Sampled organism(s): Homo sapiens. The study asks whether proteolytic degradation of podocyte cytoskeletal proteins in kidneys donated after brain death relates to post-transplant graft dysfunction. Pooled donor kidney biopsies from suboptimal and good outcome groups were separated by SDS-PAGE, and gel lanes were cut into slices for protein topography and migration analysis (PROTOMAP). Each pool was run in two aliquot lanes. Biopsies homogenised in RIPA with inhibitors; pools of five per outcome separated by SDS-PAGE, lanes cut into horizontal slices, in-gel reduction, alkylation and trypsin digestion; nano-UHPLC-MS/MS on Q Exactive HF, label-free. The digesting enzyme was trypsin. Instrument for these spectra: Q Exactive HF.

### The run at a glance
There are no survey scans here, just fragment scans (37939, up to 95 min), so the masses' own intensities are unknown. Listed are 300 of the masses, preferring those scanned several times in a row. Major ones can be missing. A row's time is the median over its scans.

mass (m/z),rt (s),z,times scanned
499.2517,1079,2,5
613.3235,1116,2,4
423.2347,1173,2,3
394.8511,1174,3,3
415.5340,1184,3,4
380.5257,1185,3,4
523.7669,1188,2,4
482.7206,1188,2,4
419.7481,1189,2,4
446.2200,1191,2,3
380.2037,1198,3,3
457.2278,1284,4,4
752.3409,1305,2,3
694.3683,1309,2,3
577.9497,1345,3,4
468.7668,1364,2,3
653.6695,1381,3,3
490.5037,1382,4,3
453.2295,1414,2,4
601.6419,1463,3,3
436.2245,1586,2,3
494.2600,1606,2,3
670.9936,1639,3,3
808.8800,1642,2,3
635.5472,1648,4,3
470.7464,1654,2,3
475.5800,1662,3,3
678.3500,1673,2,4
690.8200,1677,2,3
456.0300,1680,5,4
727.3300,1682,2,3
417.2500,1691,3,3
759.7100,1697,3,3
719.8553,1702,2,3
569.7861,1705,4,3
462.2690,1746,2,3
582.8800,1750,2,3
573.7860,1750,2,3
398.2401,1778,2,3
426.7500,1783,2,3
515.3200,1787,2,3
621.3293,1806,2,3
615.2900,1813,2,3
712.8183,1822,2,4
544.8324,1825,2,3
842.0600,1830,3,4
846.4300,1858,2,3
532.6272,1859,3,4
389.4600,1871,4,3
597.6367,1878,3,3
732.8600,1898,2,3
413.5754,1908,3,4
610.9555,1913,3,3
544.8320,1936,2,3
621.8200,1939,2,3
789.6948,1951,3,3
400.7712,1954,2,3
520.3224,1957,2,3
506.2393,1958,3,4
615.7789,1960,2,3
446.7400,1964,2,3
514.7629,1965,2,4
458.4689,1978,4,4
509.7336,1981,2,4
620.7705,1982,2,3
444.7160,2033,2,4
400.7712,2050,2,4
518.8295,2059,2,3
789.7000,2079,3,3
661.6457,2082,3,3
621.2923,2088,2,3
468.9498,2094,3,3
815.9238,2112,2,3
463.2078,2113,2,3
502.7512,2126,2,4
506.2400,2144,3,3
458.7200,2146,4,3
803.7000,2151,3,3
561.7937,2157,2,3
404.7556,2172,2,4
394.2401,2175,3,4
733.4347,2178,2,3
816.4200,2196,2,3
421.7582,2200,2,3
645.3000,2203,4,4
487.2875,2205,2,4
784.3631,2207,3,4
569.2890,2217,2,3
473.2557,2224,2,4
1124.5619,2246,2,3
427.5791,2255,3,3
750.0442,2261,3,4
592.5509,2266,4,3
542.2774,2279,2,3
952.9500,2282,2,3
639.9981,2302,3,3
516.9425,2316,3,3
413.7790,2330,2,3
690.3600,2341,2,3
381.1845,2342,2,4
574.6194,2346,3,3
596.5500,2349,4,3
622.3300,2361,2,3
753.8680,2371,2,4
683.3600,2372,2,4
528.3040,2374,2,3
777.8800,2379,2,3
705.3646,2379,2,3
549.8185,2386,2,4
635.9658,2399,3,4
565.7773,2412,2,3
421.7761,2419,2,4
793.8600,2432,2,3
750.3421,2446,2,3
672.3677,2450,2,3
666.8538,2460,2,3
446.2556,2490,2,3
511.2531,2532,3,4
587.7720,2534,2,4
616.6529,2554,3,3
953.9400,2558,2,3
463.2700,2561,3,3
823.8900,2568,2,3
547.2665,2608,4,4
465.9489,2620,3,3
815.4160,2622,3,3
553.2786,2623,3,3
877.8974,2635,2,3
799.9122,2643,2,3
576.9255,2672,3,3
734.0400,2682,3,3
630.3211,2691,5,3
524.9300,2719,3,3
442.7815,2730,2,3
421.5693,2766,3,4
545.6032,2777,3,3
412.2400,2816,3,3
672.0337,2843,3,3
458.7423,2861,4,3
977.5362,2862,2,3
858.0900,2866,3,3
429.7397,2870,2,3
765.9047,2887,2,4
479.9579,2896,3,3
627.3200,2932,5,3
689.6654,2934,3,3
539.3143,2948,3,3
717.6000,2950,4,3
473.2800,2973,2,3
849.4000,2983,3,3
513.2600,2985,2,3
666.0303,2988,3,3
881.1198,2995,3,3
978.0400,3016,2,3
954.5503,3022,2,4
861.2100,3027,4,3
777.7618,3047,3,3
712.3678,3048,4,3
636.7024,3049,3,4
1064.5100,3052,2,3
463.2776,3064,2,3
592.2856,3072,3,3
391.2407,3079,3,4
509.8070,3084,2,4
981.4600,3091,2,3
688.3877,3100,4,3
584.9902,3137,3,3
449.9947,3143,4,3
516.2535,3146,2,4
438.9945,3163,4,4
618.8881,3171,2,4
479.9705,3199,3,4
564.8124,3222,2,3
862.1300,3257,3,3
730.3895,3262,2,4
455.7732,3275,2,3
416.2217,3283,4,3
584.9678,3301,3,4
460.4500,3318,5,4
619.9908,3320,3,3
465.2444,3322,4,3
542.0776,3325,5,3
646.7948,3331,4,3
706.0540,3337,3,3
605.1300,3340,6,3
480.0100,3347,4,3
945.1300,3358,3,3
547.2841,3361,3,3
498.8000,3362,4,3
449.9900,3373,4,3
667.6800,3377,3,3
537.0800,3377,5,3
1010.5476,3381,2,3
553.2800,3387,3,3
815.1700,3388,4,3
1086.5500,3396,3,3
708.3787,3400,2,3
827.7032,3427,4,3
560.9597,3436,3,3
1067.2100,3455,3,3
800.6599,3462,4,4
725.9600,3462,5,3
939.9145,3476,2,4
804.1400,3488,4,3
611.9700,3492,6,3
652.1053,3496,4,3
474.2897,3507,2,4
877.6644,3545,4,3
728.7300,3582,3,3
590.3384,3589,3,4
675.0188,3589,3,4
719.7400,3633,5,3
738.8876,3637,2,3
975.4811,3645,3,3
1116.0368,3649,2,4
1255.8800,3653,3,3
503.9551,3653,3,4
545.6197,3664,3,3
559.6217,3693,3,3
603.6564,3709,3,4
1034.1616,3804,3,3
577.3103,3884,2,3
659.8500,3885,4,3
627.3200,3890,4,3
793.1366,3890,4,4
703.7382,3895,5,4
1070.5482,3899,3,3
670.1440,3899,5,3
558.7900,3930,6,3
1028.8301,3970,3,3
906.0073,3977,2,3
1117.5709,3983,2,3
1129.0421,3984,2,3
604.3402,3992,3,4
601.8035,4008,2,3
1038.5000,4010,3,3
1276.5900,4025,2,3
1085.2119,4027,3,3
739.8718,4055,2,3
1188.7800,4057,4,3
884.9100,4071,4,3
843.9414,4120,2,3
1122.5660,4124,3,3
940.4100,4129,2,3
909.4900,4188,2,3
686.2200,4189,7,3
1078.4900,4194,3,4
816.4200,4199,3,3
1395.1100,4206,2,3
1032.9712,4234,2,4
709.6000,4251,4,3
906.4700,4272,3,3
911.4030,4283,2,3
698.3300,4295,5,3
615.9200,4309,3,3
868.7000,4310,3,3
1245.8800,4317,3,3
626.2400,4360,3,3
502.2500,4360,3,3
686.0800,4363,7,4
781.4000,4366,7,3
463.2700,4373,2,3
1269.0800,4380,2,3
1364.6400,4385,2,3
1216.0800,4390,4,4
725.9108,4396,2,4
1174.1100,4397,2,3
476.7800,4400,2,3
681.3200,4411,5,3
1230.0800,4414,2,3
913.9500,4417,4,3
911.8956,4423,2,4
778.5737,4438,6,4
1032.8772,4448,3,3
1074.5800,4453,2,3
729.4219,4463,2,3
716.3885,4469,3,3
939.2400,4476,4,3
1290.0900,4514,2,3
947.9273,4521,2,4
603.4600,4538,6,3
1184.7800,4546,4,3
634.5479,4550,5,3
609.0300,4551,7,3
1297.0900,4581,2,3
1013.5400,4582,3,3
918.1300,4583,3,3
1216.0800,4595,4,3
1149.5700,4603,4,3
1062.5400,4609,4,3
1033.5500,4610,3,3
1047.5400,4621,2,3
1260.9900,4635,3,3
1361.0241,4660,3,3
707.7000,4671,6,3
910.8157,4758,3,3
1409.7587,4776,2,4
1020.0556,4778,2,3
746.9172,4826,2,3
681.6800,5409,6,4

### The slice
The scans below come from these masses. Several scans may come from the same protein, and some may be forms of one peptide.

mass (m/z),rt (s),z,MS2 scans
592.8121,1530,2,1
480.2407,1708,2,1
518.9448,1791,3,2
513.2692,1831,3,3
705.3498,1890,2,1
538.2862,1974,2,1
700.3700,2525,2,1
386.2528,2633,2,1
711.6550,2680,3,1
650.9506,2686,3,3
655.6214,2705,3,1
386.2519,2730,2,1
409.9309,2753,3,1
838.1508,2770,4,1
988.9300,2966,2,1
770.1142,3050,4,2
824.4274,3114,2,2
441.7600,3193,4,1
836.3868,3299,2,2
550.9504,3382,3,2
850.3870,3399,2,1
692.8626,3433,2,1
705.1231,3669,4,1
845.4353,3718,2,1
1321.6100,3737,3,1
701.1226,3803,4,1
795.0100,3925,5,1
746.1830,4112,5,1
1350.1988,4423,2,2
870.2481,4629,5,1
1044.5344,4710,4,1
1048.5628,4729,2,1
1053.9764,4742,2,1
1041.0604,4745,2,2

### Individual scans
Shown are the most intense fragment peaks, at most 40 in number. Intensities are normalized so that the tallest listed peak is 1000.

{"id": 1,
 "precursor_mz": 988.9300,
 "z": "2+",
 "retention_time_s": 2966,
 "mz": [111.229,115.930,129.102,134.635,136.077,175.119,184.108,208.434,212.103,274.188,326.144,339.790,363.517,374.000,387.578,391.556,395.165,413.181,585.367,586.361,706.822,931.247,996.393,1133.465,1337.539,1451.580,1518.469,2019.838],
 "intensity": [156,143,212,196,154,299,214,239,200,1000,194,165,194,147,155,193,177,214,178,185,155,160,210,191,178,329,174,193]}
Best candidate: (+26.02)-NANSLGGGFHC(+57.02)WTC(+57.02)DVR - 90%
From: Glycine amidinotransferase, mitochondrial (GATM, P50440)
Marked peaks: y1 (175.119); y2 (274.188); y7 (996.393); y8 (1133.465); y10 (1337.539); y12 (1451.580); b2 (212.103); b3 (326.144); b4 (413.181); b4-H2O (395.165); a2 (184.108)

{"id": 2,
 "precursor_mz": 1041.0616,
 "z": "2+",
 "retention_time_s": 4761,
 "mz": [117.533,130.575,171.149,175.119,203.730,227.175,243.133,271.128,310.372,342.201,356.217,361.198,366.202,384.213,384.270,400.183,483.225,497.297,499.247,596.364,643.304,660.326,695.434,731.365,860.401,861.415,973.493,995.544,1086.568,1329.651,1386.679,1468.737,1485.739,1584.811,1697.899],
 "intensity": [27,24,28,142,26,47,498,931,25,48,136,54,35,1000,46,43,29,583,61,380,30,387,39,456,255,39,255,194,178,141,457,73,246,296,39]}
Best candidate: (+42.01)-DILIVVGNEIIEAPMAWR - 85%
From: Glycine amidinotransferase, mitochondrial (GATM, P50440)
Marked peaks: y1 (175.119); y2 (361.198); y5 (660.326); y6 (731.365); y7 (860.401); y8 (973.493); y9 (1086.568); y11 (1329.651); y12 (1386.679); y13 (1485.739); y14 (1584.811); y15 (1697.899); b2 (271.128); b3 (384.213); b4 (497.297); b5 (596.364); b6 (695.434); b9 (995.544); y5-NH3 (643.304); y13-NH3 (1468.737); b3-H2O (366.202); a2 (243.133); a3 (356.217); int IL (227.175); int VGNE (400.183)

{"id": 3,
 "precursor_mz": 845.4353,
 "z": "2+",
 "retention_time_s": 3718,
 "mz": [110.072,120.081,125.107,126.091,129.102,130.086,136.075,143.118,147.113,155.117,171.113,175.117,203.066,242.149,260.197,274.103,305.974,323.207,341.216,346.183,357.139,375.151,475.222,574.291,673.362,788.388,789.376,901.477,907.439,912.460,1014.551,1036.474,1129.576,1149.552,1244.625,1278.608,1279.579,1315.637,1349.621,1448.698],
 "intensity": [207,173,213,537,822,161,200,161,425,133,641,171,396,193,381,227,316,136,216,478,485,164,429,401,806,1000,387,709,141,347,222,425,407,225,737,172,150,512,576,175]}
Best candidate: (+42.01)-KAVAEIEEMC(+57.02)NILK - 70%; else K(+42.01)AVAEIEEMC(+57.02)NILK - 5%
The fragments leave the site open.
From: Glycine amidinotransferase, mitochondrial (GATM, P50440), if the peptide is right
Marked peaks under the best match: y1 (147.113); y2 (260.197); y7 (907.439); y8 (1036.474); y9 (1149.552); y10 (1278.608); y11 (1349.621); y12 (1448.698); b1 (171.113); b2 (242.149); b3 (341.216); b8 (912.460); y1-H2O (129.102); y1-NH3 (130.086); b3-H2O (323.207); a1 (143.118)

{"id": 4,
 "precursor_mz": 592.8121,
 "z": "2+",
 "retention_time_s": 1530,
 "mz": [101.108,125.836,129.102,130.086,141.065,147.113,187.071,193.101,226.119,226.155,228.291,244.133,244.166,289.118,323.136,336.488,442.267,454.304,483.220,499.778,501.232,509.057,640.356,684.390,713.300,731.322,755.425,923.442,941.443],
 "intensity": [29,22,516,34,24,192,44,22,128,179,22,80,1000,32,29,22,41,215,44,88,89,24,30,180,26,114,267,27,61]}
Best candidate: ADDKATEPLPK - 99%
From: Glycine amidinotransferase, mitochondrial (GATM, P50440)
Marked peaks: y1 (147.113); y2 (244.166); y4 (454.304); y6 (684.390); y7 (755.425); y8^2 (442.267); y9^2 (499.778); b2 (187.071); b5 (501.232); b7 (731.322); b9 (941.443); y1-H2O (129.102); y1-NH3 (130.086); y2-H2O (226.155); b5-H2O (483.220); b7-H2O (713.300); b9-H2O (923.442); imm K (101.108)

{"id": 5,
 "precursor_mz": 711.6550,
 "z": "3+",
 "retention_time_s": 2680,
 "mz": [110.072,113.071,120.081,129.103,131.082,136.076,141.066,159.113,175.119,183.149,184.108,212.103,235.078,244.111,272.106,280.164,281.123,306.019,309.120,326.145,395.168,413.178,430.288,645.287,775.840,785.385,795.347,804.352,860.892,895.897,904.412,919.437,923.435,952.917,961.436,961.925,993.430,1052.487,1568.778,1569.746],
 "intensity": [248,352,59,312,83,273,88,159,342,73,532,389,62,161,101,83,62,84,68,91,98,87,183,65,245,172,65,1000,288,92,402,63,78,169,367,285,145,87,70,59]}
Relative to scan 1, the neutral mass is about 156.10 Da heavier. The peaks in common include that scan's b2, b3, b4 and y1. Moved by the same mass: that scan's y2 to 430.288 (y3 here).
Best candidate: (+26.02)-NANSLGGGFHC(+57.02)WTC(+57.02)DVRR - 80%
From: Glycine amidinotransferase, mitochondrial (GATM, P50440), if the peptide is right
Marked peaks: y1 (175.119); y3 (430.288); y9^2 (645.287); y12^2 (775.840); y13^2 (804.352); y14^2 (860.892); y15^2 (904.412); y16^2 (961.436); b1 (141.066); b2 (212.103); b3 (326.145); b4 (413.178); y13-H2O^2 (795.347); y15-NH3^2 (895.897); y16-NH3^2 (952.917); b3-NH3 (309.120); b4-H2O (395.168); a1 (113.071); a2 (184.108); imm H (110.072); imm F (120.081)

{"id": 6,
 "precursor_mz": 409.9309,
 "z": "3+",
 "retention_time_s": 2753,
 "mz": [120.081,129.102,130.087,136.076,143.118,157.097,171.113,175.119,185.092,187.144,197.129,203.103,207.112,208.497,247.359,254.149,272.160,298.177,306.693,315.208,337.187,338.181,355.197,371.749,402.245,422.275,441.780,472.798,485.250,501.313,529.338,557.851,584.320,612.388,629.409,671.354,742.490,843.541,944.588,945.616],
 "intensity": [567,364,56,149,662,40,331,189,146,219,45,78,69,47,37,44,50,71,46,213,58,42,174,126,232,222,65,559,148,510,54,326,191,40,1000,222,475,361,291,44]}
Best candidate: LGITTIKVNIR - 99%
From: Glycine amidinotransferase, mitochondrial (GATM, P50440)
Marked peaks: y1 (175.119); y3 (402.245); y4 (501.313); y5 (629.409); y5^2 (315.208); y6 (742.490); y6^2 (371.749); y7 (843.541); y7^2 (422.275); y8 (944.588); y8^2 (472.798); y9^2 (529.338); y10^2 (557.851); b2 (171.113); y5-NH3 (612.388); y5-NH3^2 (306.693); a2 (143.118); int TT-H2O (185.092); int TT (203.103); int GIT-H2O (254.149); int GIT (272.160)

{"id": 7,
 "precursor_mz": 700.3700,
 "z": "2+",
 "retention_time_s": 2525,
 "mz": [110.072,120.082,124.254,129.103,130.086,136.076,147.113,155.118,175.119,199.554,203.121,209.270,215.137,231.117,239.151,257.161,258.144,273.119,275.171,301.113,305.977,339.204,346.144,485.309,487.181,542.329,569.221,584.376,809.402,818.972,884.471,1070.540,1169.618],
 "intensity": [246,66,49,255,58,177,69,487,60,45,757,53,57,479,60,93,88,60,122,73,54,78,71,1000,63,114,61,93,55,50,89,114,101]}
Best candidate: VMVDANE(+57.02)VPIQK - 50%; else VMVD(+57.02)ANEVPIQK - 20%
The fragments leave the site open.
From: Glycine amidinotransferase, mitochondrial (GATM, P50440), if the peptide is right
Marked peaks under the best match: y1 (147.113); y2 (275.171); y4 (485.309); y5 (584.376); y9 (1070.540); y10 (1169.618); b2 (231.117); y1-H2O (129.103); y1-NH3 (130.086); y2-H2O (257.161); y2-NH3 (258.144); a2 (203.121); int NE(+57.02)-CO (273.119); int NE(+57.02) (301.113); int PIQ (339.204); int MVD (346.144); int DANE(+57.02) (487.181)

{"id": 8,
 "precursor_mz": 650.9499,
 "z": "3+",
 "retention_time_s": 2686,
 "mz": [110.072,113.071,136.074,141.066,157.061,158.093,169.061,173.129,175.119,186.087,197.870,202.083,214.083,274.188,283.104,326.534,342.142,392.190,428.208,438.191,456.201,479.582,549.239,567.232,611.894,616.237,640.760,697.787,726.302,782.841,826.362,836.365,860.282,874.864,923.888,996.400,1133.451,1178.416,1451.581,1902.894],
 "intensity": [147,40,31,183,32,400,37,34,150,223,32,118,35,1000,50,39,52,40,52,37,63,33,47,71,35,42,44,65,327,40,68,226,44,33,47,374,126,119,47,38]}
Against scan 1, the neutral mass is about 26.02 Da lighter. The peaks in common include scan 1's y1, y2, y7, y8 and y12. Shifted by that mass: that scan's b2 to 186.087.
Best candidate: NANSLGGGFHC(+57.02)WTC(+57.02)DVR - 99%
From: Glycine amidinotransferase, mitochondrial (GATM, P50440)
Marked peaks: y1 (175.119); y2 (274.188); y4 (549.239); y6 (836.365); y7 (996.400); y8 (1133.451); y8^2 (567.232); y9^2 (640.760); y11^2 (697.787); y12 (1451.581); y12^2 (726.302); y13^2 (782.841); y14^2 (826.362); b2 (186.087); y15-NH3^2 (874.864); b2-NH3 (169.061); b3-NH3 (283.104); a2 (158.093); int NS (202.083); imm H (110.072)

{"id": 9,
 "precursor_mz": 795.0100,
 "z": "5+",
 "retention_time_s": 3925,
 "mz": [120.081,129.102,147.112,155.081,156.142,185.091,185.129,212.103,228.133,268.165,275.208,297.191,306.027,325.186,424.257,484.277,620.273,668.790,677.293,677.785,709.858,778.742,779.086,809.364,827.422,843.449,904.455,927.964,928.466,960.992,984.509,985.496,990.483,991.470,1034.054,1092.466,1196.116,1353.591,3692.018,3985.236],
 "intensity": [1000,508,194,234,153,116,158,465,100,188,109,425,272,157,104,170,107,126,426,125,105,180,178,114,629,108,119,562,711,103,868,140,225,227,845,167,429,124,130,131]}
Best candidate: DPNPMHIDATFNIIGPGIVLSNPDRPC(+57.02)HQIDLFKK selected as M+1 - 90%
From: Glycine amidinotransferase, mitochondrial (GATM, P50440)
Marked peaks: y1 (147.112); y2 (275.208); y13^2 (827.422); y15^2 (927.964); y16^2 (984.509); y17^2 (1034.054); y20^3 (778.742); y21^2 (1196.116); b10 (1092.466); b11^2 (620.273); b12 (1353.591); b12^2 (677.293); y1-H2O (129.102); b12-NH3^2 (668.790); a2 (185.091); int GP (155.081); int PN (212.103); int NI (228.133); int IGP (268.165); int IGPG (325.186); imm F (120.081); y15^2 isotope (928.466)

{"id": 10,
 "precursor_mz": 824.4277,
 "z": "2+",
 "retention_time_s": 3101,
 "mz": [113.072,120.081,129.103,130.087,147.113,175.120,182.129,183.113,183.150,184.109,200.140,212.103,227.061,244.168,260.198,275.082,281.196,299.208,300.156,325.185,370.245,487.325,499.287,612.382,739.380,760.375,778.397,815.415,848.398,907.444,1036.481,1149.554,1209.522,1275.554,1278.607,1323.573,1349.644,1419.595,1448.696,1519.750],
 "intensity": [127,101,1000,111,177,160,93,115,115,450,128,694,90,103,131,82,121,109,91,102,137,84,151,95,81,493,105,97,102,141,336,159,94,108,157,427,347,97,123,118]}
Best candidate: KAVAEIEEMC(+57.02)NILK - 99%
From: Glycine amidinotransferase, mitochondrial (GATM, P50440)
Marked peaks: y1 (147.113); y2 (260.198); y4 (487.325); y6 (778.397); y7 (907.444); y8 (1036.481); y9 (1149.554); y10 (1278.607); y11 (1349.644); y13 (1519.750); y13^2 (760.375); b2 (200.140); b3 (299.208); b4 (370.245); b5 (499.287); y1-H2O (129.103); y1-NH3 (130.087); b2-H2O (182.129); b2-NH3 (183.113); b3-H2O (281.196); prec-H2O^2 (815.415); int C(+57.02)N (275.082); int VAE (300.156)

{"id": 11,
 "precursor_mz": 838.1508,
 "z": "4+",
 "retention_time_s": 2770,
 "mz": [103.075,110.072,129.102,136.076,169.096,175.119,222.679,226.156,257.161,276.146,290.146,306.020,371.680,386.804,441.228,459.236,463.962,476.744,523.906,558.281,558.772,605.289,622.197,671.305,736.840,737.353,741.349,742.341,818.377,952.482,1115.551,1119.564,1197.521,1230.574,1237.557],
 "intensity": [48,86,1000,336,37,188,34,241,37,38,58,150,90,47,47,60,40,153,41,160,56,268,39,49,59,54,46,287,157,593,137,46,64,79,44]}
Best candidate: GAKWTTAPKPTM(+15.99)ADELYNQDYPIHSVEDR - 90%
From: Glycine amidinotransferase, mitochondrial (GATM, P50440)
Marked peaks: y1 (175.119); y2 (290.146); y5 (605.289); y6 (742.341); y6^2 (371.680); y8 (952.482); y8^2 (476.744); y9 (1115.551); y9^2 (558.281); y10 (1230.574); y12^2 (736.840); y13^2 (818.377); b3 (257.161); y11-NH3^2 (671.305); int AP (169.096); int PK (226.156); imm H (110.072); imm Y (136.076)

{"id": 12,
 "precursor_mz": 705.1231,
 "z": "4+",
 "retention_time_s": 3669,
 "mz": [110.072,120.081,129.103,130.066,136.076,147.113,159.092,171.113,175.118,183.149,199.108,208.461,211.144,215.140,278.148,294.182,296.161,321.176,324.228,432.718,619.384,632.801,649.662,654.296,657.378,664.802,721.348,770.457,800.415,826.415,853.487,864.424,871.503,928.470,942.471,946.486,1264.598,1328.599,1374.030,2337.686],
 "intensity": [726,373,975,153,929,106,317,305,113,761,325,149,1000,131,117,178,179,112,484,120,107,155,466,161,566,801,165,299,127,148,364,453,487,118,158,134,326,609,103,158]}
Best candidate: KAGWTIITPPTPIIPDDHPLWM(+15.99)SSK - 90%
From: Glycine amidinotransferase, mitochondrial (GATM, P50440)
Marked peaks: y1 (147.113); y3 (321.176); y5 (654.296); y7 (864.424); y7^2 (432.718); y11 (1328.599); y11^2 (664.802); y12^2 (721.348); y14^2 (826.415); y17^3 (649.662); b6 (657.378); b7 (770.457); b8 (871.503); y1-H2O (129.103); y11-CH4SO (1264.598); y11-CH4SO^2 (632.801); b3-H2O^2 (120.081); b8-H2O (853.487); int TP-CO (171.113); int PI-CO (183.149); int TP (199.108); int PI (211.144); int TI (215.140); int TPP-H2O (278.148); int TPP (296.161); int PII (324.228); int PPTPII (619.384); imm H (110.072); imm W (159.092)

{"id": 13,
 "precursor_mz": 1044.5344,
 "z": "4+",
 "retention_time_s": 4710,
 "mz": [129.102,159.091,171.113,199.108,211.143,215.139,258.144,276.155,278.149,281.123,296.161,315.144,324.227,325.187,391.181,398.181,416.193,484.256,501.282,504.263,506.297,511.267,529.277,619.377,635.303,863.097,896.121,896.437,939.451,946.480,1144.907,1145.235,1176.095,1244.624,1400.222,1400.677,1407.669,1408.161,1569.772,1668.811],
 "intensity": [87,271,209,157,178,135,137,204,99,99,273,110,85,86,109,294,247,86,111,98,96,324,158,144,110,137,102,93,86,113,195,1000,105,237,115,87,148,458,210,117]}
Best candidate: AGWTIITPPTPIIPDDHPLWMSSK(+42.01)WLSMNVLMLDEK - 30%
From: Glycine amidinotransferase, mitochondrial (GATM, P50440), if the peptide is right
Marked peaks: y2 (276.155); y3 (391.181); y4 (504.263); y5 (635.303); y23^2 (1407.669); y29^3 (1144.907); b3 (315.144); b4 (416.193); b5 (529.277); y1-H2O (129.102); y2-H2O (258.144); b4-H2O (398.181); b5-H2O (511.267); a5 (501.282); int TPP-H2O (278.149); int TPP (296.161); int PII (324.227); int PPTPI (506.297); int PPTPII (619.377); imm W (159.091); y23^2 isotope (1408.161)

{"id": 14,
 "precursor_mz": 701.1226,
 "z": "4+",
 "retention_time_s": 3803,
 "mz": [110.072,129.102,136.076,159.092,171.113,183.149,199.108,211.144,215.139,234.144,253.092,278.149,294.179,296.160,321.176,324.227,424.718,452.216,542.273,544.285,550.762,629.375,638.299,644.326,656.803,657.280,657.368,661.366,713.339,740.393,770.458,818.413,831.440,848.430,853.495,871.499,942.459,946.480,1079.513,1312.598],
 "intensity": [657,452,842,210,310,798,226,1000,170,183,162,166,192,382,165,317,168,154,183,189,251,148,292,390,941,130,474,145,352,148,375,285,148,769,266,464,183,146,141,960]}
Against scan 12, this peptide measures about 16.00 Da lighter. The peaks in common include scan 12's b6, b7, b8 and y3. Moved by the same mass, divided by the ion's charge: scan 12's y5 to 638.299, y7 to 848.430, y7^2 to 424.718, y11 to 1312.598, y11^2 to 656.803.
Best candidate: KAGWTIITPPTPIIPDDHPLWMSSK - 99%
From: Glycine amidinotransferase, mitochondrial (GATM, P50440)
Marked peaks: y2 (234.144); y3 (321.176); y4 (452.216); y5 (638.299); y7 (848.430); y7^2 (424.718); y9^2 (550.762); y11 (1312.598); y11^2 (656.803); y12^2 (713.339); y14^2 (818.413); y17^3 (644.326); b5 (544.285); b6 (657.368); b7 (770.458); b8 (871.499); y1-H2O (129.102); b8-H2O (853.495); a6 (629.375); int TP-CO (171.113); int PI-CO (183.149); int TP (199.108); int PI (211.144); int TI (215.139); int DH (253.092); int TPP-H2O (278.149); int TPP (296.160); int PII (324.227); imm H (110.072); imm W (159.092)

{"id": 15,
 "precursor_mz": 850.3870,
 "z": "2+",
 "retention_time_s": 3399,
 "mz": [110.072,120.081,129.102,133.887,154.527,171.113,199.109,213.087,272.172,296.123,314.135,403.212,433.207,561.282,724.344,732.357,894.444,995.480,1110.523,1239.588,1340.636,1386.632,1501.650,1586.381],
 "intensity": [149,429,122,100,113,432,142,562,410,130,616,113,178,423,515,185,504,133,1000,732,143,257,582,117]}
Best candidate: TPDFES(+27.99)TGLYSAMPR - 90%
From: Glycine amidinotransferase, mitochondrial (GATM, P50440)
Marked peaks: y2 (272.172); y3 (403.212); y5 (561.282); y6 (724.344); y8 (894.444); y10 (1110.523); y12 (1386.632); y13 (1501.650); b2 (199.109); b3 (314.135); b3-H2O (296.123); a2 (171.113); int PD (213.087); imm F (120.081)

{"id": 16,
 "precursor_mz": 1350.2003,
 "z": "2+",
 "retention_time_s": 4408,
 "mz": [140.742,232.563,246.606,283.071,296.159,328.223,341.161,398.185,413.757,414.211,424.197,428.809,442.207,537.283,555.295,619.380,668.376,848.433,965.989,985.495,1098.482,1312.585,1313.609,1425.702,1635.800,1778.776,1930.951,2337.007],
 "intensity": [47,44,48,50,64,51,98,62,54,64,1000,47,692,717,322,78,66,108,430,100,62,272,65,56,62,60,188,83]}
Best candidate: (+26.02)-AGWTIITPPTPIIPDDHPLWMSSK - 40%
From: Glycine amidinotransferase, mitochondrial (GATM, P50440), if the peptide is right
Marked peaks: y7 (848.433); y8 (985.495); y11 (1312.585); y12 (1425.702); y14 (1635.800); y17 (1930.951); y17^2 (965.989); b3 (341.161); b4 (442.207); b5 (555.295); b6 (668.376); b4-H2O (424.197); b5-H2O (537.283); a4 (414.211); int TPP (296.159); int TII (328.223); int PPTPII (619.380)

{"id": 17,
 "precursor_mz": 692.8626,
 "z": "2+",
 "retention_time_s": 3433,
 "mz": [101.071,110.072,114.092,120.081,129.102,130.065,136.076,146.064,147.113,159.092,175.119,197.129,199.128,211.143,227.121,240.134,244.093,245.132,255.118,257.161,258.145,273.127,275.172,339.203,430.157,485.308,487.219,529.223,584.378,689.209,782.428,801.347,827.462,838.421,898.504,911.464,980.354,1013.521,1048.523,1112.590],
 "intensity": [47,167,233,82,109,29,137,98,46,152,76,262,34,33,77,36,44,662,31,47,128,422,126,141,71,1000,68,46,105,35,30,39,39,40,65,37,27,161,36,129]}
Best candidate: (+26.02)-VM(+15.99)VDANEVPIQK - 85%
From: Glycine amidinotransferase, mitochondrial (GATM, P50440)
Marked peaks: y1 (147.113); y2 (275.172); y4 (485.308); y5 (584.378); y7 (827.462); y8 (898.504); y9 (1013.521); y10 (1112.590); b2 (273.127); b4 (487.219); b7 (801.347); y1-H2O (129.102); y2-H2O (257.161); y2-NH3 (258.145); b2-H2O (255.118); a2 (245.132); int VP (197.129); int PI (211.143); int NE (244.093); int PIQ (339.203); int DANE (430.157); imm Q (101.071)

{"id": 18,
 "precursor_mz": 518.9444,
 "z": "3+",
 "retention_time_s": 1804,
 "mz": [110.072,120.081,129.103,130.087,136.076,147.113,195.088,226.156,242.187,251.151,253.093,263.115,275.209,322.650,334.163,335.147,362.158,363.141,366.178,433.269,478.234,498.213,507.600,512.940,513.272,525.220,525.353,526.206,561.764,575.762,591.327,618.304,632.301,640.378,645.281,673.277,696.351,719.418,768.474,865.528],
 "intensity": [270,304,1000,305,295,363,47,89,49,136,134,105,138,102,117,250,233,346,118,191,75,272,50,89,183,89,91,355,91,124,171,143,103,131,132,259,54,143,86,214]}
Best candidate: QGGHYFPKDHLKK - 99%
From: Glycine amidinotransferase, mitochondrial (GATM, P50440)
Marked peaks: y1 (147.113); y2 (275.209); y4 (525.353); y5 (640.378); y6 (768.474); y7 (865.528); y7^2 (433.269); y1-H2O (129.103); y1-NH3 (130.087); b4-H2O (362.158); b4-NH3 (363.141); b5-H2O (525.220); b5-NH3 (526.206); b5-H2O^2 (263.115); b6-NH3 (673.277); b10-NH3^2 (575.762); b11-NH3^2 (632.301); b12-NH3^2 (696.351); prec-H2O^3 (512.940); prec-NH3^3 (513.272); int GH (195.088); int PK (226.156); int LK (242.187); int HL (251.151); int DH (253.093); int DHL (366.178); int PKDHL (591.327); int PKDHLK (719.418); imm H (110.072); imm F (120.081); imm Y (136.076)

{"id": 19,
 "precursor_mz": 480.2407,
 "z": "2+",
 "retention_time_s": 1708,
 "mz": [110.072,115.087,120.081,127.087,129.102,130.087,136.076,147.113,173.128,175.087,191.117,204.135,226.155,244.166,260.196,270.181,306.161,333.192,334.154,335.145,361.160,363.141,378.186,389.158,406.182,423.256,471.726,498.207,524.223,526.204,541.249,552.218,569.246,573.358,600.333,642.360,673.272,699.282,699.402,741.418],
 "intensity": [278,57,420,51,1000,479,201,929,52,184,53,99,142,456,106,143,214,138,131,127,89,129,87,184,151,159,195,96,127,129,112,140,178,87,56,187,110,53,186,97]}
Best candidate: (+26.02)-QGGHYFPK - 75%
From: Glycine amidinotransferase, mitochondrial (GATM, P50440), if the peptide is right
Marked peaks: y1 (147.113); y2 (244.166); b4 (406.182); b5 (569.246); y1-H2O (129.102); y1-NH3 (130.087); y2-H2O (226.155); b4-NH3 (389.158); b5-NH3 (552.218); b6-NH3 (699.282); a1 (127.087); a4 (378.186); a5 (541.249); prec-NH3^2 (471.726); imm H (110.072); imm F (120.081); imm Y (136.076)

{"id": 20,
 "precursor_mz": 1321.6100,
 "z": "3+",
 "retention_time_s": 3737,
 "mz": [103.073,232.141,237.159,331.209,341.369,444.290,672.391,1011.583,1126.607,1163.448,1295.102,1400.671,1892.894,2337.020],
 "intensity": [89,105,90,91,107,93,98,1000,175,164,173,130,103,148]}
Best candidate: NSC(+57.02)AADDKATEPLPKDC(+57.02)PVSSYNEWDPLEEVIVGR selected as M+1 - 70%; else NSC(+57.02)AADDKATEPLPKDC(+57.02)PVSSYN(+0.98)EWDPLEEVIVGR - 15%
Deamidation and a 13C precursor both add about 1 Da.
From: Glycine amidinotransferase, mitochondrial (GATM, P50440)
Marked peaks under the best match: y2 (232.141); y3 (331.209); y4 (444.290); y6 (672.391); y9 (1011.583); y10 (1126.607); y16 (1892.894); y22^2 (1295.102); b11 (1163.448)

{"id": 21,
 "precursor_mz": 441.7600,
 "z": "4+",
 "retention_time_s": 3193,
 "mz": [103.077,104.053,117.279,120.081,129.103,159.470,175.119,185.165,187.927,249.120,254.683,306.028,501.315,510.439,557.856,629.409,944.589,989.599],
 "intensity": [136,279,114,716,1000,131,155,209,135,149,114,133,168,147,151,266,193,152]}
Best candidate: MFEKLGITTIKVNIR selected as M+1 - 90%
From: Glycine amidinotransferase, mitochondrial (GATM, P50440)
Marked peaks: y1 (175.119); y4 (501.315); y5 (629.409); y8 (944.589); y10^2 (557.856); imm M (104.053); imm F (120.081)

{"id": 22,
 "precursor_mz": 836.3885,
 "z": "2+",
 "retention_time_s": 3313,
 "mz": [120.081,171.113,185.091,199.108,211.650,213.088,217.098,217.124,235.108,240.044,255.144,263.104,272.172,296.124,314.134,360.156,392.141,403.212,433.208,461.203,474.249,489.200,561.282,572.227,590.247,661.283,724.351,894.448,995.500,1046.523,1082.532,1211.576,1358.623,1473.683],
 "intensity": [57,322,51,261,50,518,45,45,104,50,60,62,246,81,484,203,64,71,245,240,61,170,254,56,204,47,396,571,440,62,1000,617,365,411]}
Relative to scan 15, the neutral mass is about 28.00 Da lighter. Recurring here: that scan's b2, b3, y2, y3, y5, y6 and y8. Shifted by that mass: that scan's y10 to 1082.532, y13 to 1473.683.
Best candidate: TPDFESTGLYSAMPR - 99%
From: Glycine amidinotransferase, mitochondrial (GATM, P50440)
Marked peaks: y2 (272.172); y3 (403.212); y4 (474.249); y5 (561.282); y6 (724.351); y8 (894.448); y9 (995.500); y10 (1082.532); y11 (1211.576); y13 (1473.683); b2 (199.108); b3 (314.134); b4 (461.203); b5 (590.247); y2-NH3 (255.144); b3-H2O (296.124); b5-H2O (572.227); a2 (171.113); a4 (433.208); int PD-CO (185.091); int PD (213.088); int DF-CO (235.108); int DF (263.104); int PDF (360.156); int PDFE (489.200); imm F (120.081)

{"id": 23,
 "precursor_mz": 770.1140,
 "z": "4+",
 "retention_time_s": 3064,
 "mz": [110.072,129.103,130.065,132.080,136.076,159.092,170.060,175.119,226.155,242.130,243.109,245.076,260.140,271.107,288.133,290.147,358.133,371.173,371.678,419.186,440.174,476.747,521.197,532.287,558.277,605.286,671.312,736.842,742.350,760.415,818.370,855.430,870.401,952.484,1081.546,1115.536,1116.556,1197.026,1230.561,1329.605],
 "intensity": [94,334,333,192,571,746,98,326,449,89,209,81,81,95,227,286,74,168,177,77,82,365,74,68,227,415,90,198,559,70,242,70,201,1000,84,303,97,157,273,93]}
Against scan 11, this peptide measures about 272.15 Da lighter. Shared peaks include scan 11's y6^2, y8, y8^2, y9, y9^2, y10, y12^2 and y13^2.
Best candidate: WTTAPKPTMADELYNQDYPIHSVEDR - 99%
From: Glycine amidinotransferase, mitochondrial (GATM, P50440)
Marked peaks: y1 (175.119); y2 (290.147); y3 (419.186); y5 (605.286); y6 (742.350); y6^2 (371.678); y7 (855.430); y8 (952.484); y8^2 (476.747); y9 (1115.536); y9^2 (558.277); y10 (1230.561); y12^2 (736.842); y13^2 (818.370); y20^2 (1197.026); b2 (288.133); b12 (1329.605); y11-NH3^2 (671.312); b3-H2O (371.173); a2 (260.140); int PK (226.155); int NQ (243.109); int DE (245.076); int NQD (358.133); int YNQD (521.197); imm H (110.072); imm Y (136.076); imm W (159.092)

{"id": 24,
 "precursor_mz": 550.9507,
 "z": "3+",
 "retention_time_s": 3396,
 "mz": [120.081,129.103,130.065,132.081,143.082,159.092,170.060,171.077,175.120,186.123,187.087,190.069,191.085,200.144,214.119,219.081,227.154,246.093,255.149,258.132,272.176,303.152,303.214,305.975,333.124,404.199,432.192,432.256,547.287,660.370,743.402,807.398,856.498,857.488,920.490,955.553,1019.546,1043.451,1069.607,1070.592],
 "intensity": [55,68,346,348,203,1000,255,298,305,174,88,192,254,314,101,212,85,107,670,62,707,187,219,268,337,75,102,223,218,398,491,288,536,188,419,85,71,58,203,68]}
Best candidate: WLSMNVLM(+15.99)LDEKR - 99%
From: Glycine amidinotransferase, mitochondrial (GATM, P50440)
Marked peaks: y1 (175.120); y2 (303.214); y3 (432.256); y4 (547.287); y5 (660.370); y6 (807.398); y6^2 (404.199); y7 (920.490); y8 (1019.546); y6-CH4SO (743.402); y8-CH4SO (955.553); a2 (272.176); int SMN (333.124); int SMNV (432.192); imm W (159.092)

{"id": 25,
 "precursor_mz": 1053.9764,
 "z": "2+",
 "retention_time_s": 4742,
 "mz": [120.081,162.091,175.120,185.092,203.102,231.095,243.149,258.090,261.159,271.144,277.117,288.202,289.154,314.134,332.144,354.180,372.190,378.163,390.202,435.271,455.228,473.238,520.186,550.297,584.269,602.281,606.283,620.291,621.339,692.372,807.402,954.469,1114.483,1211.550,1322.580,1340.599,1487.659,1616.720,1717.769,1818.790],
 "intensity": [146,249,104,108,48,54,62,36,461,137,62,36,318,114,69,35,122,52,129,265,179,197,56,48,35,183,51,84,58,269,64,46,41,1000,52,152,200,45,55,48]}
Best candidate: (+42.01)-FVTTEFEPC(+57.02)FDAADFIR - 80%
From: Glycine amidinotransferase, mitochondrial (GATM, P50440), if the peptide is right
Marked peaks: y1 (175.120); y2 (288.202); y3 (435.271); y4 (550.297); y5 (621.339); y6 (692.372); y7 (807.402); y8 (954.469); y9 (1114.483); y10 (1211.550); y10^2 (606.283); y11 (1340.599); y12 (1487.659); y13 (1616.720); y14 (1717.769); y15 (1818.790); b2 (289.154); b3 (390.202); b5 (620.291); y11-H2O (1322.580); b2-H2O (271.144); b3-H2O (372.190); b4-H2O (473.238); b5-H2O (602.281); a1 (162.091); a2 (261.159); int TT-H2O (185.092); int TT (203.102); int TE (231.095); int PC(+57.02) (258.090); int EF (277.117); int TTE-H2O (314.134); int TTE (332.144); int TEF (378.163); int PC(+57.02)FD (520.186); imm F (120.081)

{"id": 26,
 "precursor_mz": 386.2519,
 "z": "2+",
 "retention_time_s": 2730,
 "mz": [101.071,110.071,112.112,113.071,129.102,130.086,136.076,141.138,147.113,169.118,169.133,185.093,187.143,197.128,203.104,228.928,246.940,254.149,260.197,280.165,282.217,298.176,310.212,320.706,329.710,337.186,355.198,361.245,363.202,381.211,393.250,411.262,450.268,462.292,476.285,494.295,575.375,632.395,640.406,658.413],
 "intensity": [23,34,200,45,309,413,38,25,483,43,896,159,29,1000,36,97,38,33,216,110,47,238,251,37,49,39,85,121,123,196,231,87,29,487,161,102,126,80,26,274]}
Best candidate: (+26.02)-LGITTIK - 75%
From: Glycine amidinotransferase, mitochondrial (GATM, P50440), if the peptide is right
Marked peaks: y1 (147.113); y2 (260.197); y3 (361.245); y4 (462.292); y5 (575.375); y6 (632.395); b2 (197.128); b3 (310.212); b4 (411.262); y1-H2O (129.102); y1-NH3 (130.086); b4-H2O (393.250); b5-H2O (494.295); a1 (112.112); a2 (169.133); a3 (282.217); int TT-H2O (185.093); int TT (203.104)

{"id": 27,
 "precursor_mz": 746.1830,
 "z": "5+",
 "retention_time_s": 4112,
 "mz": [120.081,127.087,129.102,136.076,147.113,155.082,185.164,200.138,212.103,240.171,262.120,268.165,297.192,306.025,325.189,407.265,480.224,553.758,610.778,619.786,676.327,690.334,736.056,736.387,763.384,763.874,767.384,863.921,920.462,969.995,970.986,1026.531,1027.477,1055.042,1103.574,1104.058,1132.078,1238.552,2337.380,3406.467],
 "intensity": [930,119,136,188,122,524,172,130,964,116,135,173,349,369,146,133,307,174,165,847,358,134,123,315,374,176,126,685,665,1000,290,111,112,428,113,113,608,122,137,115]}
Best candidate: PNPMHIDATFNIIGPGIVLSNPDRPC(+57.02)HQIDLFK - 90%
From: Glycine amidinotransferase, mitochondrial (GATM, P50440)
Marked peaks: y1 (147.113); y3 (407.265); y12^2 (763.384); y14^2 (863.921); y15^2 (920.462); y16^2 (969.995); y17^2 (1026.531); y18^2 (1055.042); y19^2 (1103.574); y19^3 (736.056); y20^2 (1132.078); b2 (212.103); b6 (690.334); b11 (1238.552); b11^2 (619.786); b12^2 (676.327); y1-H2O (129.102); b9-H2O^2 (480.224); b10-H2O^2 (553.758); b11-H2O^2 (610.778); int GP-CO (127.087); int GP (155.082); int FN (262.120); int IGP (268.165); int IGPG (325.189); imm F (120.081); y19^3 isotope (736.387)

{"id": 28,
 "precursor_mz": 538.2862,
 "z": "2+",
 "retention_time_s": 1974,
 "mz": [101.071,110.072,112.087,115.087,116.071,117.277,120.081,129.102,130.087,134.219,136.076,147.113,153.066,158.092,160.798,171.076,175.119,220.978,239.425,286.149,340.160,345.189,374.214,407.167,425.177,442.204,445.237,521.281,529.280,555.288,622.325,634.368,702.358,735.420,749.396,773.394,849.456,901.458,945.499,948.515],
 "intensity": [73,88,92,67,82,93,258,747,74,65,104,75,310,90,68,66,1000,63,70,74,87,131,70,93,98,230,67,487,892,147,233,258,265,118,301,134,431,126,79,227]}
Best candidate: (+42.01)-AGRDIFAQR - 85%
From: Glycine amidinotransferase, mitochondrial (GATM, P50440)
Marked peaks: y1 (175.119); y3 (374.214); y4 (521.281); y5 (634.368); y6 (749.396); b2 (171.076); b4 (442.204); b5 (555.288); b6 (702.358); b7 (773.394); b8 (901.458); y1-NH3 (158.092); y2-NH3 (286.149); y8-NH3 (945.499); b2-H2O (153.066); b4-NH3 (425.177); prec-H2O^2 (529.280); imm Q (101.071); imm R-NH3 (112.087); imm F (120.081)

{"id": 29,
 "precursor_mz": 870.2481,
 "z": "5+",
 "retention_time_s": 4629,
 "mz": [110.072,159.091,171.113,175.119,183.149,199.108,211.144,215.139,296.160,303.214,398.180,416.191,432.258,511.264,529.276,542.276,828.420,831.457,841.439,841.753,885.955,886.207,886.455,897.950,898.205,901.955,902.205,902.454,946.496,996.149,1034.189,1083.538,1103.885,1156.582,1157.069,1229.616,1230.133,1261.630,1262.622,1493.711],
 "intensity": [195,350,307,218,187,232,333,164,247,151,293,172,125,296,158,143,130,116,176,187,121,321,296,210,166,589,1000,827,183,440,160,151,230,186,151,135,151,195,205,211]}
Best candidate: AGWTIITPPTPIIPDDHPLWM(+15.99)SSK(+42.01)WLSMNVLMLDEKR - 10%; else AGWTIITPPTPIIPDDHPLWMSSK(+42.01)WLSMNVLM(+15.99)LDEKR - 10%; else AGWTIITPPTPIIPDDHPLWMSSK(+42.01)WLSM(+15.99)NVLMLDEKR - 5%
The fragments leave the site open.
From: Glycine amidinotransferase, mitochondrial (GATM, P50440), if the peptide is right
Marked peaks under the best match: y1 (175.119); y2 (303.214); y3 (432.258); y15^2 (946.496); y18^2 (1156.582); y20^2 (1261.630); y20^3 (841.439); y24^2 (1493.711); y24^3 (996.149); y27^3 (1103.885); b4 (416.191); b5 (529.276); b4-H2O (398.180); b5-H2O (511.264); int TPP (296.160); imm H (110.072); imm W (159.091)

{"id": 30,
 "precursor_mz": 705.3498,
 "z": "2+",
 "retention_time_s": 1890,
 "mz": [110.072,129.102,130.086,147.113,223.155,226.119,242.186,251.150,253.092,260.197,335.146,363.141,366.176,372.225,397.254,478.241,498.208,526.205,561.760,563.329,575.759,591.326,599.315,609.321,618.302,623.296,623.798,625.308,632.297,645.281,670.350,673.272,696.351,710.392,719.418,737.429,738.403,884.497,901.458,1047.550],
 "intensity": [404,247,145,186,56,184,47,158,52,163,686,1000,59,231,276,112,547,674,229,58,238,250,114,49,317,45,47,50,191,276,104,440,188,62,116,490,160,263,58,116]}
Best candidate: (-17.03)-QGGHYFPKDHLK - 99%
From: Glycine amidinotransferase, mitochondrial (GATM, P50440)
Marked peaks: y1 (147.113); y2 (260.197); y3 (397.254); y6 (737.429); y7 (884.497); y8 (1047.550); b4 (363.141); b5 (526.205); b6 (673.272); b10^2 (575.759); b11^2 (632.297); y1-H2O (129.102); y1-NH3 (130.086); y2-H2O (242.186); y6-H2O (719.418); b11-H2O^2 (623.296); a4 (335.146); a5 (498.208); a6 (645.281); prec-H2O^2 (696.351); int HL-CO (223.155); int HL (251.150); int DH (253.092); int DHL (366.176); int PKDH (478.241); int PKDHL (591.326); imm H (110.072); b11-H2O^2 isotope (623.798)

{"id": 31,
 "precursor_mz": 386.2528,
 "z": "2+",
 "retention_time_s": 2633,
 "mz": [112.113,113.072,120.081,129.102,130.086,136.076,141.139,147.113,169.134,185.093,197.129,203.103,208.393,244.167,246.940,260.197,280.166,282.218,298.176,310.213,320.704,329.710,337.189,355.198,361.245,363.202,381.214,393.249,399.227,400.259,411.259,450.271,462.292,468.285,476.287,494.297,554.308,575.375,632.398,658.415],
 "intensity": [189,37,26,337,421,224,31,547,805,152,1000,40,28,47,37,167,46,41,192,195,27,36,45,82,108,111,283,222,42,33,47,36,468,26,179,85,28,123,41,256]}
Best candidate: (+26.02)-LGITTIK - 85%
From: Glycine amidinotransferase, mitochondrial (GATM, P50440)
Marked peaks: y1 (147.113); y2 (260.197); y3 (361.245); y4 (462.292); y5 (575.375); y6 (632.398); b2 (197.129); b3 (310.213); b4 (411.259); y1-H2O (129.102); y1-NH3 (130.086); b4-H2O (393.249); b5-H2O (494.297); a1 (112.113); a2 (169.134); a3 (282.218); int TT-H2O (185.093); int TT (203.103)

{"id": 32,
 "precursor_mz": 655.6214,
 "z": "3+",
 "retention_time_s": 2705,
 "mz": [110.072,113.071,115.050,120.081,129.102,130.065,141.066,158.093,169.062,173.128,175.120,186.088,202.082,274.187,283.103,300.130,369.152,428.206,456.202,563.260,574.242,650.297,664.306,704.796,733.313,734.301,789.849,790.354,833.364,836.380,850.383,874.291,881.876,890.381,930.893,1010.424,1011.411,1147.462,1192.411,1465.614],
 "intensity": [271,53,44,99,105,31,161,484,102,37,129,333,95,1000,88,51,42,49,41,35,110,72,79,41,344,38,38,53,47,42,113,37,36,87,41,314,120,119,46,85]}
Compared with scan 8, the neutral mass is about 14.01 Da heavier. Recurring here: scan 8's b2, y1 and y2. Shifted by that mass, divided by the ion's charge: that scan's y4 to 563.260, y6 to 850.383, y7 to 1010.424, y8 to 1147.462, y8^2 to 574.242.
Best candidate: NANSLGGGFHC(+57.02)WTC(+71.04)DVR - 75%
From: Glycine amidinotransferase, mitochondrial (GATM, P50440), if the peptide is right
Marked peaks: y1 (175.120); y2 (274.187); y4 (563.260); y5 (664.306); y6 (850.383); y7 (1010.424); y8 (1147.462); y8^2 (574.242); y11^2 (704.796); y12 (1465.614); y12^2 (733.313); y13^2 (789.849); y14^2 (833.364); y15^2 (890.381); b2 (186.088); b3 (300.130); y15-NH3^2 (881.876); b2-NH3 (169.062); b3-NH3 (283.103); b4-H2O (369.152); a2 (158.093); int GG (115.050); int NS (202.082); imm H (110.072); imm F (120.081); y13^2 isotope (790.354)

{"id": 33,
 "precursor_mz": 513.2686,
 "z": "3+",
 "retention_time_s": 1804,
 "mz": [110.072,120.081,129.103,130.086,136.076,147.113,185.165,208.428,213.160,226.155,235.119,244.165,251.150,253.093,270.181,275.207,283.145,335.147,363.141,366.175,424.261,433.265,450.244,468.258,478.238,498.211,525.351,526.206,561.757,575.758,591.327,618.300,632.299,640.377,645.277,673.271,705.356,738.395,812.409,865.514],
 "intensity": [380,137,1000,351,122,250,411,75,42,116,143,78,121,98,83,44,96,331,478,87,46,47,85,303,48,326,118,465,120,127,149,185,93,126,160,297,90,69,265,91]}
Against scan 18, this peptide measures about 17.03 Da lighter. Shared peaks include scan 18's y1, y2, y4, y5 and y7^2.
Best candidate: (-17.03)-QGGHYFPKDHLKK - 99%
From: Glycine amidinotransferase, mitochondrial (GATM, P50440)
Marked peaks: y1 (147.113); y2 (275.207); y4 (525.351); y5 (640.377); y7^2 (433.265); b4 (363.141); b5 (526.206); b6 (673.271); b10^2 (575.758); b11^2 (632.299); y1-H2O (129.103); y1-NH3 (130.086); y7-H2O^2 (424.261); a4 (335.147); a5 (498.211); a6 (645.277); int PK (226.155); int HL (251.150); int DH (253.093); int DHL (366.175); int PKDH (478.238); int PKDHL (591.327); imm H (110.072); imm F (120.081); imm Y (136.076)

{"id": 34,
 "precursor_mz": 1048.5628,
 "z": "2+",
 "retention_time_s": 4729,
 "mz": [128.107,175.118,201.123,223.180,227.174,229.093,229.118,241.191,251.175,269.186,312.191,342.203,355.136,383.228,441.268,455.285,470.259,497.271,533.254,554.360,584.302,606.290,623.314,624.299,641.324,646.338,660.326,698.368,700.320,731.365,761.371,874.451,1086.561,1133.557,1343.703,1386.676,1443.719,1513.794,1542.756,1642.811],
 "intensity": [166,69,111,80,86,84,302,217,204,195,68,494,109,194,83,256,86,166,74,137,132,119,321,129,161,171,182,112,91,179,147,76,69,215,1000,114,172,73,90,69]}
Against scan 2, the neutral mass is about 15.00 Da heavier. Shared peaks include that scan's y1, y5, y6 and y9.
Best candidate: DILIVVGNE(+57.02)IIEAPMAWR - 70%; else DILIVVGNEIIE(+57.02)APMAWR - 5%
The fragments leave the site open.
From: Glycine amidinotransferase, mitochondrial (GATM, P50440), if the peptide is right
Marked peaks under the best match: y1 (175.118); y5 (660.326); y6 (731.365); y9 (1086.561); y11 (1386.676); y12 (1443.719); y13 (1542.756); b2 (229.118); b3 (342.203); b4 (455.285); b5 (554.360); a2 (201.123)

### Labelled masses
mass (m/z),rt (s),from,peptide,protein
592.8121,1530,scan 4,ADDKATEPLPK,GATM
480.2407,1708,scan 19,(+26.02)-QGGHYFPK (uncertain),"GATM, if the peptide is right"
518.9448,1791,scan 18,QGGHYFPKDHLKK,GATM
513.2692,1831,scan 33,(-17.03)-QGGHYFPKDHLKK,GATM
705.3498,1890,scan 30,(-17.03)-QGGHYFPKDHLK,GATM
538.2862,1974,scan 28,(+42.01)-AGRDIFAQR,GATM
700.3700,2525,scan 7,VMVDANE(+57.02)VPIQK (uncertain),"GATM, if the peptide is right"
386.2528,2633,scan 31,(+26.02)-LGITTIK,GATM
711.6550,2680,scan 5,(+26.02)-NANSLGGGFHC(+57.02)WTC(+57.02)DVRR (uncertain),"GATM, if the peptide is right"
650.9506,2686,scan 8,NANSLGGGFHC(+57.02)WTC(+57.02)DVR,GATM
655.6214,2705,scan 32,NANSLGGGFHC(+57.02)WTC(+71.04)DVR (uncertain),"GATM, if the peptide is right"
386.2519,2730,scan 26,(+26.02)-LGITTIK (uncertain),"GATM, if the peptide is right"
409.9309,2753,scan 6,LGITTIKVNIR,GATM
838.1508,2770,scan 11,GAKWTTAPKPTM(+15.99)ADELYNQDYPIHSVEDR,GATM
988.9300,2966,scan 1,(+26.02)-NANSLGGGFHC(+57.02)WTC(+57.02)DVR,GATM
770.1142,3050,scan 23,WTTAPKPTMADELYNQDYPIHSVEDR,GATM
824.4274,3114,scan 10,KAVAEIEEMC(+57.02)NILK,GATM
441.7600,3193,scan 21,MFEKLGITTIKVNIR selected as M+1,GATM
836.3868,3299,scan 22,TPDFESTGLYSAMPR,GATM
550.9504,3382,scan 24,WLSMNVLM(+15.99)LDEKR,GATM
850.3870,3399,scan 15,TPDFES(+27.99)TGLYSAMPR,GATM
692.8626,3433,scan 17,(+26.02)-VM(+15.99)VDANEVPIQK,GATM
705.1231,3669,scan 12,KAGWTIITPPTPIIPDDHPLWM(+15.99)SSK,GATM
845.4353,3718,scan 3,(+42.01)-KAVAEIEEMC(+57.02)NILK (uncertain),"GATM, if the peptide is right"
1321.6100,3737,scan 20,NSC(+57.02)AADDKATEPLPKDC(+57.02)PVSSYNEWDPLEEVIVGR selected as M+1 (uncertain),GATM
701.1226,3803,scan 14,KAGWTIITPPTPIIPDDHPLWMSSK,GATM
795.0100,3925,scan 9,DPNPMHIDATFNIIGPGIVLSNPDRPC(+57.02)HQIDLFKK selected as M+1,GATM
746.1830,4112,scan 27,PNPMHIDATFNIIGPGIVLSNPDRPC(+57.02)HQIDLFK,GATM
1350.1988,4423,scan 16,(+26.02)-AGWTIITPPTPIIPDDHPLWMSSK (only a guess),"GATM, if the peptide is right"
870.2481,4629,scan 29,AGWTIITPPTPIIPDDHPLWM(+15.99)SSK(+42.01)WLSMNVLMLDEKR (only a guess),"GATM, if the peptide is right"
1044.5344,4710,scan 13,AGWTIITPPTPIIPDDHPLWMSSK(+42.01)WLSMNVLMLDEK (only a guess),"GATM, if the peptide is right"
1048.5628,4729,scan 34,DILIVVGNE(+57.02)IIEAPMAWR (uncertain),"GATM, if the peptide is right"
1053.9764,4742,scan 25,(+42.01)-FVTTEFEPC(+57.02)FDAADFIR (uncertain),"GATM, if the peptide is right"
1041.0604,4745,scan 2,(+42.01)-DILIVVGNEIIEAPMAWR,GATM

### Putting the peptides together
- Scans 1, 2, 4, 6, 8, 9, 10, 11, 12, 14, 15, 17, 18, 20, 21, 22, 23, 24, 27, 28, 30, 31 and 33: 19 peptides of Glycine amidinotransferase, mitochondrial (GATM, P50440). These scans cover residues 48-82, 110-135, 155-187, 207-235, 261-269 and 298-413 of its 423 residues. Scans 3, 5, 7, 13, 16, 19, 25, 26, 29, 32 and 34 may belong here too.